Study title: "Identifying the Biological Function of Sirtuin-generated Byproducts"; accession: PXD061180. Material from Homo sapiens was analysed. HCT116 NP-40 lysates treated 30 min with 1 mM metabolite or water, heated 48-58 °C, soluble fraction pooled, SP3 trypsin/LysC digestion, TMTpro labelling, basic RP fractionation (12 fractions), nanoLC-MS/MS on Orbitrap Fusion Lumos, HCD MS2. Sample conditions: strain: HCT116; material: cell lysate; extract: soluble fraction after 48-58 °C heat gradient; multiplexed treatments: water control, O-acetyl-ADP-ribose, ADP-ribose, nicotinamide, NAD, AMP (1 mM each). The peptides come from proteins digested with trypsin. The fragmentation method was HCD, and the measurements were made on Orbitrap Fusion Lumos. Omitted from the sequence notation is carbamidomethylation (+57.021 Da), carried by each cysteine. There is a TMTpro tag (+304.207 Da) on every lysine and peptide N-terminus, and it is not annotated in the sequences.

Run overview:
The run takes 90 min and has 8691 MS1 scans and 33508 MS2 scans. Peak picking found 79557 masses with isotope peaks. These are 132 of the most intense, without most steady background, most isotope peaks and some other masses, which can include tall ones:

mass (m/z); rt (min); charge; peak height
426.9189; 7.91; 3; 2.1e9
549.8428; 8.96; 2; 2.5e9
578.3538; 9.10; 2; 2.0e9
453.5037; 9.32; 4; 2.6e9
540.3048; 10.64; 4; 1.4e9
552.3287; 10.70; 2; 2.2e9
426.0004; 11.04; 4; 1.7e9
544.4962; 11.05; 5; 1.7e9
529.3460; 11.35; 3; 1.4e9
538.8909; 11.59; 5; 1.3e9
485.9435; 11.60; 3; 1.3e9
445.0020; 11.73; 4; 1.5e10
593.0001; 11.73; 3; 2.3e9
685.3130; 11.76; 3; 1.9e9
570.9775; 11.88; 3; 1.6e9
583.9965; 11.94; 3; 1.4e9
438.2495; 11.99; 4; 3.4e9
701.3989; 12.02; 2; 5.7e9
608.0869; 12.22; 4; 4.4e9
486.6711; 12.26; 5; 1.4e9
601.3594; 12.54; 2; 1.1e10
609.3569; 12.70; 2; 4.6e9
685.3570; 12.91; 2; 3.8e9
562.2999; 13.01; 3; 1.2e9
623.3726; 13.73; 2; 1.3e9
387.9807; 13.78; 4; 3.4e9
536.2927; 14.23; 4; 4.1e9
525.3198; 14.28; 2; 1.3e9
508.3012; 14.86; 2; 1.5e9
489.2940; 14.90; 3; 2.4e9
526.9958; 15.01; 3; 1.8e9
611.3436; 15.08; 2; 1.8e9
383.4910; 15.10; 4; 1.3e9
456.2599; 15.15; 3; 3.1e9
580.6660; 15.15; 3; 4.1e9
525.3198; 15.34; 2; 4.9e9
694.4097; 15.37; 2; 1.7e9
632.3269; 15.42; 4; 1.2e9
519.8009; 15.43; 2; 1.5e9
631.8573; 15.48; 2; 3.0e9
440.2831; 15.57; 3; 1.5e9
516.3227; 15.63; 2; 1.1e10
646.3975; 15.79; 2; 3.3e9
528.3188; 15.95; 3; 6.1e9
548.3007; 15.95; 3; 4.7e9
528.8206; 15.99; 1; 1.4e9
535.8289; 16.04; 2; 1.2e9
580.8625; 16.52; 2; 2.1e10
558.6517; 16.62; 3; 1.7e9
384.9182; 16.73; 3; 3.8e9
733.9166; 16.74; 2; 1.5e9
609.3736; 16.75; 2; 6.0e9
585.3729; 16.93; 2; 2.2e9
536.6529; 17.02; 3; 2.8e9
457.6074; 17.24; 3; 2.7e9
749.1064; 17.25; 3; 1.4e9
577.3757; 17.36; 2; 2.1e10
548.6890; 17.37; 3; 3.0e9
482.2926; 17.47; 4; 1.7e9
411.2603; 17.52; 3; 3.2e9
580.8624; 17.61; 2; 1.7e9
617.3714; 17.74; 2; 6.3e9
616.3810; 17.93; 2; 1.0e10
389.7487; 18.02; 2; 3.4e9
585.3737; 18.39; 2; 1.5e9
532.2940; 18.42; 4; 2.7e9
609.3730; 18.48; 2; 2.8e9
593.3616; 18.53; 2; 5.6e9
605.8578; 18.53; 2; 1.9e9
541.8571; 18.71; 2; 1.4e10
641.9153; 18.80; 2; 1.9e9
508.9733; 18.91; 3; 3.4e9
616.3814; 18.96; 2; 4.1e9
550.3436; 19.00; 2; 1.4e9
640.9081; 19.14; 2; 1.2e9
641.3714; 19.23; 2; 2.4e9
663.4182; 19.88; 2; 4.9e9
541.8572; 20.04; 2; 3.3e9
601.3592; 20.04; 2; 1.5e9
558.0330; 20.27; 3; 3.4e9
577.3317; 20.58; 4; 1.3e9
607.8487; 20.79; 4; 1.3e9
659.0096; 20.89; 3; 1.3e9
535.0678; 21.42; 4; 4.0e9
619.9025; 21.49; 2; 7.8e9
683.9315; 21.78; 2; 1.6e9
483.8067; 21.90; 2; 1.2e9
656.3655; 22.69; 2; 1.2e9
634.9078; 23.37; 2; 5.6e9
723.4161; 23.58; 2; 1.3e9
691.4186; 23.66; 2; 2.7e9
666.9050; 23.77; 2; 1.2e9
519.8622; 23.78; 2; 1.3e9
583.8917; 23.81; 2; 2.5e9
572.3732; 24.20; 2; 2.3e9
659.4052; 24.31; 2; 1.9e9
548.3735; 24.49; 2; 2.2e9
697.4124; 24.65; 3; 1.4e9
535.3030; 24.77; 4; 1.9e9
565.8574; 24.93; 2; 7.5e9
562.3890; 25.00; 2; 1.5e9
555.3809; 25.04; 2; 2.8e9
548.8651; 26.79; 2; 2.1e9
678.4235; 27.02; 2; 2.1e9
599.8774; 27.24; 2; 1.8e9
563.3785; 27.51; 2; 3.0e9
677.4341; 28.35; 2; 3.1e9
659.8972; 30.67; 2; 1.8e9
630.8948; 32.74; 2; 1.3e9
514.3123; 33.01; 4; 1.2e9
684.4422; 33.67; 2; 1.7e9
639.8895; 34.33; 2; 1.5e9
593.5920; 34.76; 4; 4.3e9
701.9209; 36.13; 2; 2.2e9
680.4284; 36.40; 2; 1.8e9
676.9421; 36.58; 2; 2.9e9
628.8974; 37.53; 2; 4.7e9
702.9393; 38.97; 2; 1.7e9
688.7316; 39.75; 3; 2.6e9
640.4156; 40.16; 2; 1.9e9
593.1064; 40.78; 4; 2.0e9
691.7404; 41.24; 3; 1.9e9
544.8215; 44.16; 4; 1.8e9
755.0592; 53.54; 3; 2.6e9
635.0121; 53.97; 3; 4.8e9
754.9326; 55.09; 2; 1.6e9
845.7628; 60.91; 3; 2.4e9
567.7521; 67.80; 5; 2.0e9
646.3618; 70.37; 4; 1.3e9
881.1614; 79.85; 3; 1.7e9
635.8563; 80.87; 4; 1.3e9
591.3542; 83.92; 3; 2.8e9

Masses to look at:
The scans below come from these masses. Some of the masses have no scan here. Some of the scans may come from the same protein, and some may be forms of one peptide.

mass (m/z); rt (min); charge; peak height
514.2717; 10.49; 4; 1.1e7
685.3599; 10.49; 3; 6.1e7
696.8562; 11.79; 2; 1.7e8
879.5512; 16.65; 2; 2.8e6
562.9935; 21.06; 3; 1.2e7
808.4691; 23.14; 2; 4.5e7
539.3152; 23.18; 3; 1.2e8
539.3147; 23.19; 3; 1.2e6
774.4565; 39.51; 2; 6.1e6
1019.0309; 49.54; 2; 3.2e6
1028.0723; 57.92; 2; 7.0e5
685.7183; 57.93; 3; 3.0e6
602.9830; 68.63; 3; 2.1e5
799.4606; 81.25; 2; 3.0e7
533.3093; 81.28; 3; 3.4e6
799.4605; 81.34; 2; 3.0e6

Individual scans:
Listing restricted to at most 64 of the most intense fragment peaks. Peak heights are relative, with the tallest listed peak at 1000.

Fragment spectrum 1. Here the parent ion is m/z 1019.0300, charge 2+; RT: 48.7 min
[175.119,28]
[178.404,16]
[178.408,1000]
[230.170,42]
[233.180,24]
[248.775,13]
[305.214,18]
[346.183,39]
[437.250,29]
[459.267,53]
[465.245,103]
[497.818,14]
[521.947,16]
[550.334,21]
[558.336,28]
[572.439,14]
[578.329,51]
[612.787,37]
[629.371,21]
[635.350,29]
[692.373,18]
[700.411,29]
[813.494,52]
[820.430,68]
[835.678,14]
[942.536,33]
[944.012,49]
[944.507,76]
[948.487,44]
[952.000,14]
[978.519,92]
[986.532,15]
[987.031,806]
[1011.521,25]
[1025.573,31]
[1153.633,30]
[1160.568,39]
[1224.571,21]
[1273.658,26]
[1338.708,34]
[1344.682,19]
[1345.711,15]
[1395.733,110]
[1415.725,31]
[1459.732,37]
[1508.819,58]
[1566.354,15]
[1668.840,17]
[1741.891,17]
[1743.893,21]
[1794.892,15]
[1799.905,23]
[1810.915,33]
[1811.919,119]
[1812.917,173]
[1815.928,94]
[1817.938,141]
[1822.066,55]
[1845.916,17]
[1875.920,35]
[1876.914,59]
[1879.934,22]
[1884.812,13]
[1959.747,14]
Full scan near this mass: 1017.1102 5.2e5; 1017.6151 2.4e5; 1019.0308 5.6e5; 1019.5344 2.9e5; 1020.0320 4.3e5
Fragment assignments: y1 +R (175.119) | y3 +NG (346.183) | y4 +I (459.267) | y5 +V (558.336) | y6 +A (629.371) | y7 +A (700.411) | y8 +L (813.494) | y9 +E (942.536) | y14 (1459.732) | b1 +C (465.245) | b2 +L (578.329) | b3 +G (635.350) | b4 +G (692.373) | b5 +Q (820.430) | b6 +Q (948.487) | b8 +M[Oxidation]E (1224.571) | y10-CH4SO (1025.573) | y11-CH4SO (1153.633) | y13-CH4SO (1338.708) | y14-CH4SO (1395.733) | y15-CH4SO (1508.819) | b8-CH4SO (1160.568) | b9-CH4SO (1273.658) | b10-CH4SO (1344.682) | b11-CH4SO (1415.725) | b15-NH3 (1845.916) | a1 (437.250) | a2 (550.334) | precursor-CH4SO(2+) (987.031) | intact tag (305.214)
Suggested sequence: CLGGQQM[Oxidation]ELAAVINGR
Conf.: 99%
From: Large proline-rich protein BAG6 (BAG6, P46379)

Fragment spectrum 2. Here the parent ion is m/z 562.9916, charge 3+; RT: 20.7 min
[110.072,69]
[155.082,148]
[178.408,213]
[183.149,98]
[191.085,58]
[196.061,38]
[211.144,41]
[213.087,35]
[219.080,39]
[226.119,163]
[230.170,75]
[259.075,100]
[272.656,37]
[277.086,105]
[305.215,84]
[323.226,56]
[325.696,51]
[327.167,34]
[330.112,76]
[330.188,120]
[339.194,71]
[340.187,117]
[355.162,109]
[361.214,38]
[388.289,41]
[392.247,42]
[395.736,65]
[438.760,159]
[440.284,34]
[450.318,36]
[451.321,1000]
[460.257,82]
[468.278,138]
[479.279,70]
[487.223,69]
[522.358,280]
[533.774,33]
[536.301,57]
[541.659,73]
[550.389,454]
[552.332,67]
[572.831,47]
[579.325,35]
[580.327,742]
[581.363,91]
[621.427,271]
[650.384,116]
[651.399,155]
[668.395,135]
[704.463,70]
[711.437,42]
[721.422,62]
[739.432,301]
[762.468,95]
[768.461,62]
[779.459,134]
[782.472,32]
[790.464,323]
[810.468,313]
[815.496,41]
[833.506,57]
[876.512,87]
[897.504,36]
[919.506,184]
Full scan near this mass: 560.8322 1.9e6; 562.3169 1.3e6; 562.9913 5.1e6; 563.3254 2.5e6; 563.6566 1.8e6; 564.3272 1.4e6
Fragment assignments: y1 +K (451.321) | y2 +V (550.389) | y3 +A (621.427) | y4 +M[Oxidation] (768.461) | y5 +E (897.504) | b1 +S (392.247) | b2 +S (479.279) | b3 +T (580.327) | b5 +PI (790.464) | b6 +E (919.506) | y4-CH4SO (704.463) | y5-CH4SO (833.506) | a3 (552.332) | a5 (762.468) | precursor-CH4SO(3+) (541.659) | internal PI-CO (183.149) | internal M[Oxidation]A-CO (191.085) | internal PI (211.144) | internal M[Oxidation]A (219.080) | internal EM[Oxidation]-H2O (259.075) | internal EM[Oxidation] (277.086) | internal PIE (340.187) | internal PIEM[Oxidation] (487.223) | intact tag (305.215)
Suggested sequence: SSTPIEM[Oxidation]AVK
Conf.: 99%
From: CTP synthase 2 (CTPS2, Q9NRF8)

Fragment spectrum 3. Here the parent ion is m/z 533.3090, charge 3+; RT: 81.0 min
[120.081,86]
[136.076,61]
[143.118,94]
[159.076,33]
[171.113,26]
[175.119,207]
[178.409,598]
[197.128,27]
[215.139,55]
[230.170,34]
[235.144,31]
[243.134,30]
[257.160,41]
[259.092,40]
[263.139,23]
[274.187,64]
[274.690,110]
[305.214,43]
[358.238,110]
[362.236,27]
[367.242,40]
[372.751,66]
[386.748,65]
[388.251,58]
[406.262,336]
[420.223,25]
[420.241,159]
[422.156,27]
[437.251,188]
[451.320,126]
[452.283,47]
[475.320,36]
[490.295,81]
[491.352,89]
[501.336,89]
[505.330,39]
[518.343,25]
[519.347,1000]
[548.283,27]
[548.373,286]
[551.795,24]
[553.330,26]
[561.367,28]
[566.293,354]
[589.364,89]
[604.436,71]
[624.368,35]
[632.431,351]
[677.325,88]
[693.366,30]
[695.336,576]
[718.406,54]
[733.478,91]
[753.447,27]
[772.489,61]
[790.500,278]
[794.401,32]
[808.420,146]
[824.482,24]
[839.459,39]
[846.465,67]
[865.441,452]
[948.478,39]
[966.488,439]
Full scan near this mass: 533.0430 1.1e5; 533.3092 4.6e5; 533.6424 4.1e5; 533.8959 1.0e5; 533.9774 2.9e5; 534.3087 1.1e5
Fragment assignments: y1 +R (175.119) | y2 +V (274.187) | y3 +Y (437.251) | y4 +E (566.293) | y5 +E (695.336) | y6 +L (808.420) | y7 +G (865.441) | y8 +T (966.488) | b1 +T (406.262) | b2 +L (519.347) | b3 +I (632.431) | b4 +T (733.478) | b5 +G (790.500) | y2-NH3 (257.160) | y3-NH3 (420.223) | y4-H2O (548.283) | y5-H2O (677.325) | y8-H2O (948.478) | b2-H2O (501.336) | b5-H2O (772.489) | a2 (491.352) | a3 (604.436) | internal GL-CO (143.118) | internal TG (159.076) | internal GL (171.113) | internal IT-H2O (197.128) | internal IT (215.139) | internal YV-CO (235.144) | internal LE (243.134) | internal EE (259.092) | internal YV (263.139) | internal EEY (422.156) | Y immonium (136.076) | intact tag (305.214)
Suggested sequence: TLITGLEEYVR
Conf.: 99%
From: Large proline-rich protein BAG6 (BAG6, P46379)

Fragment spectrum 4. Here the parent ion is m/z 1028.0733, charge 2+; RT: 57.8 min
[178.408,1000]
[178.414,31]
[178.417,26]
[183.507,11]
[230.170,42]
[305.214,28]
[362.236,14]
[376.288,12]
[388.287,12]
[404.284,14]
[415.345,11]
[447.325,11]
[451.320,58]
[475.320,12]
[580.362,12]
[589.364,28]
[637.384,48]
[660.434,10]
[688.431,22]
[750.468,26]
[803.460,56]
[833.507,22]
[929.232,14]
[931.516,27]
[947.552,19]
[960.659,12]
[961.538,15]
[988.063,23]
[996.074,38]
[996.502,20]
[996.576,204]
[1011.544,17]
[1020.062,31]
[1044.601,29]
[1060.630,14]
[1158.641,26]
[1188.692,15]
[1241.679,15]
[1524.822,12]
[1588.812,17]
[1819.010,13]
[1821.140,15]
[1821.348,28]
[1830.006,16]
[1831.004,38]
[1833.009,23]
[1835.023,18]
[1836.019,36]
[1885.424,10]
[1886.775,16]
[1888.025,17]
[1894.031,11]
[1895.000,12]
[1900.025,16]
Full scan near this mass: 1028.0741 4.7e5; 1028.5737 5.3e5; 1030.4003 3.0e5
Fragment assignments: y1 +K (451.320) | y2 +E (580.362) | y3 +G (637.384) | y4 +L (750.468) | y6 +NM[Oxidation] (1011.544) | b1 +G (362.236) | b2 +L (475.320) | b3 +N (589.364) | b4 +V (688.431) | b5 +D (803.460) | b6 +Q (931.516) | b7 +L (1044.601) | b8 +N (1158.641) | y5-CH4SO (833.507) | y6-CH4SO (947.552) | y7-CH4SO (1060.630) | y8-CH4SO (1188.692) | b9-CH4SO (1241.679) | a2 (447.325) | a4 (660.434) | precursor-CH4SO(2+) (996.074) | intact tag (305.214)
Suggested sequence: GLNVDQLNM[Oxidation]LGEK
Conf.: 99%
From: Signal transducer and activator of transcription 1-alpha/beta (STAT1, P42224)

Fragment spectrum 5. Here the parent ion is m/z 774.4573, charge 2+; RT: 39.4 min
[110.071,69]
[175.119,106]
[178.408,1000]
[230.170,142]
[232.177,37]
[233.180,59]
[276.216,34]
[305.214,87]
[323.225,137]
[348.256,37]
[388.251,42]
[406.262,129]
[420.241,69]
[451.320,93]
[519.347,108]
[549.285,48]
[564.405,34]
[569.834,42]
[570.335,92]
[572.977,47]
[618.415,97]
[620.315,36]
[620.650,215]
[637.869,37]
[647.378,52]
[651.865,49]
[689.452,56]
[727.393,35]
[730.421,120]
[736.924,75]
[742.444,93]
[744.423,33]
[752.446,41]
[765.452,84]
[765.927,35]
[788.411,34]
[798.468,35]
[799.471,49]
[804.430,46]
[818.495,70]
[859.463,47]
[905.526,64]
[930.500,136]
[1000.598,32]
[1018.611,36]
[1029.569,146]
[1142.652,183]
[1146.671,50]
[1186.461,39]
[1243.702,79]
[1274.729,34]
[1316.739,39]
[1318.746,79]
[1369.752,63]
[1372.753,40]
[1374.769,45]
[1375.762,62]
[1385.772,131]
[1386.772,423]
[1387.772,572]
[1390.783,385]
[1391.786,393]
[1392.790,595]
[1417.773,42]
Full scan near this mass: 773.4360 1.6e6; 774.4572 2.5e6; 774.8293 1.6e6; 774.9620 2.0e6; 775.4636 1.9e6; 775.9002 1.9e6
Fragment assignments: y1 +R (175.119) | y6 (730.421) | y7 +E (859.463) | y8 +A (930.500) | y9 +V (1029.569) | y10 +I (1142.652) | b1 +T (406.262) | b2 +I (519.347) | b3 +V (618.415) | b4 +A (689.452) | b5 +E (818.495) | b6 +S (905.526) | b7 +L (1018.611) | b8 +Q (1146.671) | b9 +Q (1274.729) | b7-H2O (1000.598) | precursor-H2O(2+) (765.452) | intact tag (305.214)
Suggested sequence: TIVAESLQQVR
Conf.: 99%
From: Signal transducer and activator of transcription 1-alpha/beta (STAT1, P42224)

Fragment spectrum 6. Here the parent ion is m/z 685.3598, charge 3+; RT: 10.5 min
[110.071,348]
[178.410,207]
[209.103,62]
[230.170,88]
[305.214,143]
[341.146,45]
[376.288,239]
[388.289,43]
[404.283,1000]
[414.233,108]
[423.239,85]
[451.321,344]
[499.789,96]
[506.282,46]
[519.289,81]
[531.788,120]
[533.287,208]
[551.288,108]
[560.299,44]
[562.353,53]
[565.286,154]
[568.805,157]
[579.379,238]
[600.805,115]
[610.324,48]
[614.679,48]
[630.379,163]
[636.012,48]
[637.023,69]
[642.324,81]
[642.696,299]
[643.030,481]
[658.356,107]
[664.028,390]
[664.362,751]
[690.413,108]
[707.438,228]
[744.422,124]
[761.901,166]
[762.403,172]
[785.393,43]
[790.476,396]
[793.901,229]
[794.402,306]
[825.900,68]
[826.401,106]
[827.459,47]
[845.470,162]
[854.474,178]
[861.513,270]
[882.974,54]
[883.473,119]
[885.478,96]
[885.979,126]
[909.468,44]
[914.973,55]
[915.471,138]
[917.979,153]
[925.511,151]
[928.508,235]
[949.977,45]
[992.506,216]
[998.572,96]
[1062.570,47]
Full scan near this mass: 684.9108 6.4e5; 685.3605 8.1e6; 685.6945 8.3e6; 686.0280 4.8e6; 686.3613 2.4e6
Fragment assignments: y1 +K (451.321) | y2 +Q (579.379) | y3 +Q (707.438) | y4 +M[Oxidation] (854.474) | y5 +A (925.511) | y6 +H (1062.570) | y6(2+) (531.788) | y11(2+) (825.900) | b1 +V (404.283) | b3 +PE (630.379) | b4 +N (744.422) | b5 +T (845.470) | b6 +M[Oxidation] (992.506) | b7(2+) +H (565.286) | b8(2+) +A (600.805) | y2-NH3 (562.353) | y3-NH3 (690.413) | y4-CH4SO (790.476) | y5-CH4SO (861.513) | y6-CH4SO (998.572) | y6-CH4SO(2+) (499.789) | y11-CH4SO(2+) (793.901) | b5-H2O (827.459) | b6-CH4SO (928.508) | a1 (376.288) | precursor-CH4SO(3+) (664.028) | internal PEN (341.146) | H immonium (110.071) | intact tag (305.214) | precursor-CH4SO(3+) iso1 (664.362) | y11-CH4SO(2+) iso1 (794.402) | y11(2+) iso1 (826.401)
Suggested sequence: VPENTM[Oxidation]HAM[Oxidation]QQK
Conf.: 99%
From: Alpha-actinin-1 (ACTN1, P12814)

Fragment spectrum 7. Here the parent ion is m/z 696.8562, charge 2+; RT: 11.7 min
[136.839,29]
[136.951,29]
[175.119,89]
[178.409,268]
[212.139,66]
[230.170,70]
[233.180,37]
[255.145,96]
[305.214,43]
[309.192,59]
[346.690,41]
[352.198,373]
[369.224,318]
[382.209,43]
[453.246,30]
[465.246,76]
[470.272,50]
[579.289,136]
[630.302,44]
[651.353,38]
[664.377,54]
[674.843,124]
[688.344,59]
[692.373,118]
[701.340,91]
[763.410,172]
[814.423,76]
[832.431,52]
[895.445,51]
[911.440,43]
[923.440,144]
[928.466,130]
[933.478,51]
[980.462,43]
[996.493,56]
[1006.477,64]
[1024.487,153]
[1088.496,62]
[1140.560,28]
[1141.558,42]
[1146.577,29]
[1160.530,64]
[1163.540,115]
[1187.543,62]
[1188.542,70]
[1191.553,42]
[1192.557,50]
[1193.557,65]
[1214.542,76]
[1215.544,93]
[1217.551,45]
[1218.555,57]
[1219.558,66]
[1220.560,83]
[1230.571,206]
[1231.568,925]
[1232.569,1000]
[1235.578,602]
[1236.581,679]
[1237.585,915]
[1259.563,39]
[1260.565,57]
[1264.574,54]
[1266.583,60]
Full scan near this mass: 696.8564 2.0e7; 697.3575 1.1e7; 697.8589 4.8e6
Fragment assignments: y1 +R (175.119) | y3 +PP (369.224) | y4 +T (470.272) | y5 +C (630.302) | y6 +A (701.340) | y7 +L (814.423) | y8 +N (928.466) | b1 +C (465.246) | b2 +N (579.289) | b3 +L (692.373) | b4 +A (763.410) | b5 +C (923.440) | b6 +T (1024.487) | y2-NH3 (255.145) | y3-NH3 (352.198) | y4-NH3 (453.246) | y8-NH3 (911.440) | b6-H2O (1006.477) | a3 (664.377) | a5 (895.445) | a6 (996.493) | precursor-NH3(2+) (688.344) | intact tag (305.214)
Suggested sequence: CNLACTPPR
Conf.: 99%
From: Large proline-rich protein BAG6 (BAG6, P46379)

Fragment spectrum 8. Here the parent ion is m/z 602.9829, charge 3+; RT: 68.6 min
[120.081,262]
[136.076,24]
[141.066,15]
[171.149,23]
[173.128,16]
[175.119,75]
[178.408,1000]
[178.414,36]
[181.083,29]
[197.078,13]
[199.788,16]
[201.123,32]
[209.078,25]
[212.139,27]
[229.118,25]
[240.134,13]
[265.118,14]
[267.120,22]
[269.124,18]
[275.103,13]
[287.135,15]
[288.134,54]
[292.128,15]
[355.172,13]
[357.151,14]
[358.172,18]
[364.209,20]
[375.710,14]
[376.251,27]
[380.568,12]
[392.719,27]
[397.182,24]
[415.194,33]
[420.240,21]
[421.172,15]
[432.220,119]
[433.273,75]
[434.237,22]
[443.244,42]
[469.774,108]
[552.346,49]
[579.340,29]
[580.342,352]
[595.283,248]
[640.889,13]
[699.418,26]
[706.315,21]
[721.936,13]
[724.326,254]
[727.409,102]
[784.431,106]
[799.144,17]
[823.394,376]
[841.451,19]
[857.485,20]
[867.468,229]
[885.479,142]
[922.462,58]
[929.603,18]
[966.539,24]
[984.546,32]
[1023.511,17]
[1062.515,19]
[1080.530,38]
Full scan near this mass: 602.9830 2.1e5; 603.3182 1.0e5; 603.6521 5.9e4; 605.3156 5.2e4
Fragment assignments: y1 +R (175.119) | y4 +GAE (432.220) | y5 +Y (595.283) | y6 +E (724.326) | y7 +V (823.394) | y8 +V (922.462) | y9 +T (1023.511) | y10 +G (1080.530) | b1 +A (376.251) | b2 +G (433.273) | b3 +F (580.342) | b4 +F (727.409) | b5 +G (784.431) | b6 +T (885.479) | b7 +V (984.546) | y2-NH3 (287.135) | y3-NH3 (358.172) | y4-NH3 (415.194) | y6-H2O (706.315) | y10-H2O (1062.515) | b6-H2O (867.468) | b7-H2O (966.539) | a3 (552.346) | a4 (699.418) | a6 (857.485) | internal TV-CO (173.128) | internal TV (201.123) | internal VE (229.118) | internal YGA (292.128) | internal EYGA (421.172) | F immonium (120.081) | Y immonium (136.076)
Suggested sequence: AGFFGTVVEYGAER
Conf.: 99%
From: DnaJ homolog subfamily C member 11 (DNAJC11, Q9NVH1)

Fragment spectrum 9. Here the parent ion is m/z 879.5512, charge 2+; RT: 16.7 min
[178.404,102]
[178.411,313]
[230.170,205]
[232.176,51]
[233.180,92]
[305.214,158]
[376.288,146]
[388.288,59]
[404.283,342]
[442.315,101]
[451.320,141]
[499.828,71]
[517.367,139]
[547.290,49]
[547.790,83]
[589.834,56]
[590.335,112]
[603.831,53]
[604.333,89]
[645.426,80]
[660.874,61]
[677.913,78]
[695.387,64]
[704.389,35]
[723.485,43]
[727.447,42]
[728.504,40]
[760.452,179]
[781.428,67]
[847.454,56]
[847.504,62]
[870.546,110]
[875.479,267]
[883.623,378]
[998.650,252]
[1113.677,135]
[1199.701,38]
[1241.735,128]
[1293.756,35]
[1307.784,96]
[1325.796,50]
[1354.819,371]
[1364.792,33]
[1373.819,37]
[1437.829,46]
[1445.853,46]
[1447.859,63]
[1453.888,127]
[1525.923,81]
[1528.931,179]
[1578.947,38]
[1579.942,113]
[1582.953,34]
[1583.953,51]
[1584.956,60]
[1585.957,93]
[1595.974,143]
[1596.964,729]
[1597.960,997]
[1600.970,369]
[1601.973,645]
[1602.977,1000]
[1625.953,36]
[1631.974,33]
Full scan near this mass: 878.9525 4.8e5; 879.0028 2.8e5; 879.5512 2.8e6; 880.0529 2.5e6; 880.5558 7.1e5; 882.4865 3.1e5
Fragment assignments: y1 +K (451.320) | y2 +K (883.623) | y3 +D (998.650) | y4 +D (1113.677) | y5 +Q (1241.735) | y6 +L (1354.819) | y6(2+) (677.913) | b1 +V (404.283) | b2 +L (517.367) | b3 +Q (645.426) | b4 +D (760.452) | b5 +D (875.479) | b6 +K (1307.784) | a1 (376.288) | precursor-H2O(2+) (870.546) | intact tag (305.214)
Suggested sequence: VLQDDKK
Conf.: 99%
From: Large proline-rich protein BAG6 (BAG6, P46379)

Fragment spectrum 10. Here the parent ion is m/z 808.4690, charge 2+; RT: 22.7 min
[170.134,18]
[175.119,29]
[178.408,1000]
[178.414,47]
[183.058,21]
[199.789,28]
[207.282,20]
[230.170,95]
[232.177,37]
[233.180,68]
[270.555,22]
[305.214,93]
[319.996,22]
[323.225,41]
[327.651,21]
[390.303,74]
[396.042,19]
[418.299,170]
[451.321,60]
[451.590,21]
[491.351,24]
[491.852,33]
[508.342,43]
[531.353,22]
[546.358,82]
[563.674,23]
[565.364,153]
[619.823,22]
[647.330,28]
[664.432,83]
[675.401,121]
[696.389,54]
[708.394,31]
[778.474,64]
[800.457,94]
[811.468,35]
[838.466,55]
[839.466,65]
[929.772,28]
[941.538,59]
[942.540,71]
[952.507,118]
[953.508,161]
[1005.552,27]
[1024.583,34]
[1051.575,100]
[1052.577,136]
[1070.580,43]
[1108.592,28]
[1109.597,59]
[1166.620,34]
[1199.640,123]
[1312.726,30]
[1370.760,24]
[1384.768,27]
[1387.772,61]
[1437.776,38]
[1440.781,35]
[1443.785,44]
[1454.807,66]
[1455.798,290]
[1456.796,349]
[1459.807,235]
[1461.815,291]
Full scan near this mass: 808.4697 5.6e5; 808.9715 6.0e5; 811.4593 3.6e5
Fragment assignments: y1 +K (451.321) | y2 +G (508.342) | y3 +G (565.364) | y4 +V (664.432) | y5 +N (778.474) | y6 +Y (941.538) | y7 +E (1070.580) | b1 +L (418.299) | b2 +Q (546.358) | b3 +E (675.401) | b4 +Y (838.466) | b5 +N (952.507) | b6 +V (1051.575) | b7 +G (1108.592) | y7-H2O (1052.577) | a1 (390.303) | intact tag (305.214) | y6 iso1 (942.540)
Suggested sequence: LQEYNVGGK
Conf.: 99%
From: Large proline-rich protein BAG6 (BAG6, P46379)

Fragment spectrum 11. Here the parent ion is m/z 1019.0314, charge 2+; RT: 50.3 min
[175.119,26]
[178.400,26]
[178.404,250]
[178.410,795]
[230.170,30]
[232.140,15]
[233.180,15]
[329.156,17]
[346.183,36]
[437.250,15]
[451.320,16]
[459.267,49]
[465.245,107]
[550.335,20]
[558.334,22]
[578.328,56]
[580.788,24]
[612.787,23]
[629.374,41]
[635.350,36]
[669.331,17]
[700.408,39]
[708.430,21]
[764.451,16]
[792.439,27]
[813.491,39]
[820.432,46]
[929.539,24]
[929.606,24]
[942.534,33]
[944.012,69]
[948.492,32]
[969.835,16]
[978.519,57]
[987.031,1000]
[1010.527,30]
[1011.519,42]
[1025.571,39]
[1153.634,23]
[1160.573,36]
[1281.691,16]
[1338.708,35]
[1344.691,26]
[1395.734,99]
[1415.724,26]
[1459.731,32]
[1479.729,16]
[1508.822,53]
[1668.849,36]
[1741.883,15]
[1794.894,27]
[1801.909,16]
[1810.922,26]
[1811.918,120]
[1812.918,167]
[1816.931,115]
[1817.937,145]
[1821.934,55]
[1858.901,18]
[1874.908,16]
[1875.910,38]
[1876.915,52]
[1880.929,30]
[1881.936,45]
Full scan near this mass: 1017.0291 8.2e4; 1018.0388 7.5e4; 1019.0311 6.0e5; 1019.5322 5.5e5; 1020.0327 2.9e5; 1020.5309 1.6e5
Same precursor as scan 1, but 2 min later. The peaks in common include that scan's y3, y4, y5, y6, y7, y8, y9 and y14.
Fragment assignments: y1 +R (175.119) | y2 +G (232.140) | y3 +N (346.183) | y4 +I (459.267) | y5 +V (558.334) | y6 +A (629.374) | y7 +A (700.408) | y8 +L (813.491) | y9 +E (942.534) | y14 (1459.731) | b1 +C (465.245) | b2 +L (578.328) | b3 +G (635.350) | b5 +GQ (820.432) | b6 +Q (948.492) | b11 (1479.729) | y3-NH3 (329.156) | y10-CH4SO (1025.571) | y11-CH4SO (1153.634) | y12-CH4SO (1281.691) | y13-CH4SO (1338.708) | y14-CH4SO (1395.734) | y15-CH4SO (1508.822) | b8-CH4SO (1160.573) | b10-CH4SO (1344.691) | b11-CH4SO (1415.724) | a1 (437.250) | a2 (550.335) | a5 (792.439) | precursor-CH4SO(2+) (987.031) | precursor-NH3(2+) (1010.527)
Suggested sequence: CLGGQQM[Oxidation]ELAAVINGR
Conf.: 99%
From: Large proline-rich protein BAG6 (BAG6, P46379)

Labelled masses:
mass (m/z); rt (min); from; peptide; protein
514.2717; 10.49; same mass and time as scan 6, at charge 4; VPENTM[Oxidation]HAM[Oxidation]QQK; ACTN1
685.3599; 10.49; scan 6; VPENTM[Oxidation]HAM[Oxidation]QQK; ACTN1
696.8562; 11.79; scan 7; CNLACTPPR; BAG6
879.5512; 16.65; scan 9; VLQDDKK; BAG6
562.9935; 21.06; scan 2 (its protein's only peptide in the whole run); SSTPIEM[Oxidation]AVK; CTPS2 (rests on one peptide)
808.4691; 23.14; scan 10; LQEYNVGGK; BAG6
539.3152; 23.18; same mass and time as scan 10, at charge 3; LQEYNVGGK; BAG6
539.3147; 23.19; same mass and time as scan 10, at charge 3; LQEYNVGGK; BAG6
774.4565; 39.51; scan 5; TIVAESLQQVR; STAT1
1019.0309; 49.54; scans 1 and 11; CLGGQQM[Oxidation]ELAAVINGR; BAG6
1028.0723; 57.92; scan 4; GLNVDQLNM[Oxidation]LGEK; STAT1
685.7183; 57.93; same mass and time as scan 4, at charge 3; GLNVDQLNM[Oxidation]LGEK; STAT1
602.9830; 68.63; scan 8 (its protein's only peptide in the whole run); AGFFGTVVEYGAER; DNAJC11 (rests on one peptide)
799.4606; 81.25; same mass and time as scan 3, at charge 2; TLITGLEEYVR; BAG6
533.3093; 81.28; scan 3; TLITGLEEYVR; BAG6
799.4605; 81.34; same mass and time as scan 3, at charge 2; TLITGLEEYVR; BAG6

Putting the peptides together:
- Scans 1, 3, 7, 9, 10 and 11: 5 peptides of Large proline-rich protein BAG6 (BAG6, P46379). These scans cover residues 65-80, 345-353, 810-820 and 883-898 of its 1132 residues.
- Scans 4 and 5: 2 peptides of Signal transducer and activator of transcription 1-alpha/beta (STAT1, P42224). These scans cover residues 264-274 and 513-525 of its 750 residues.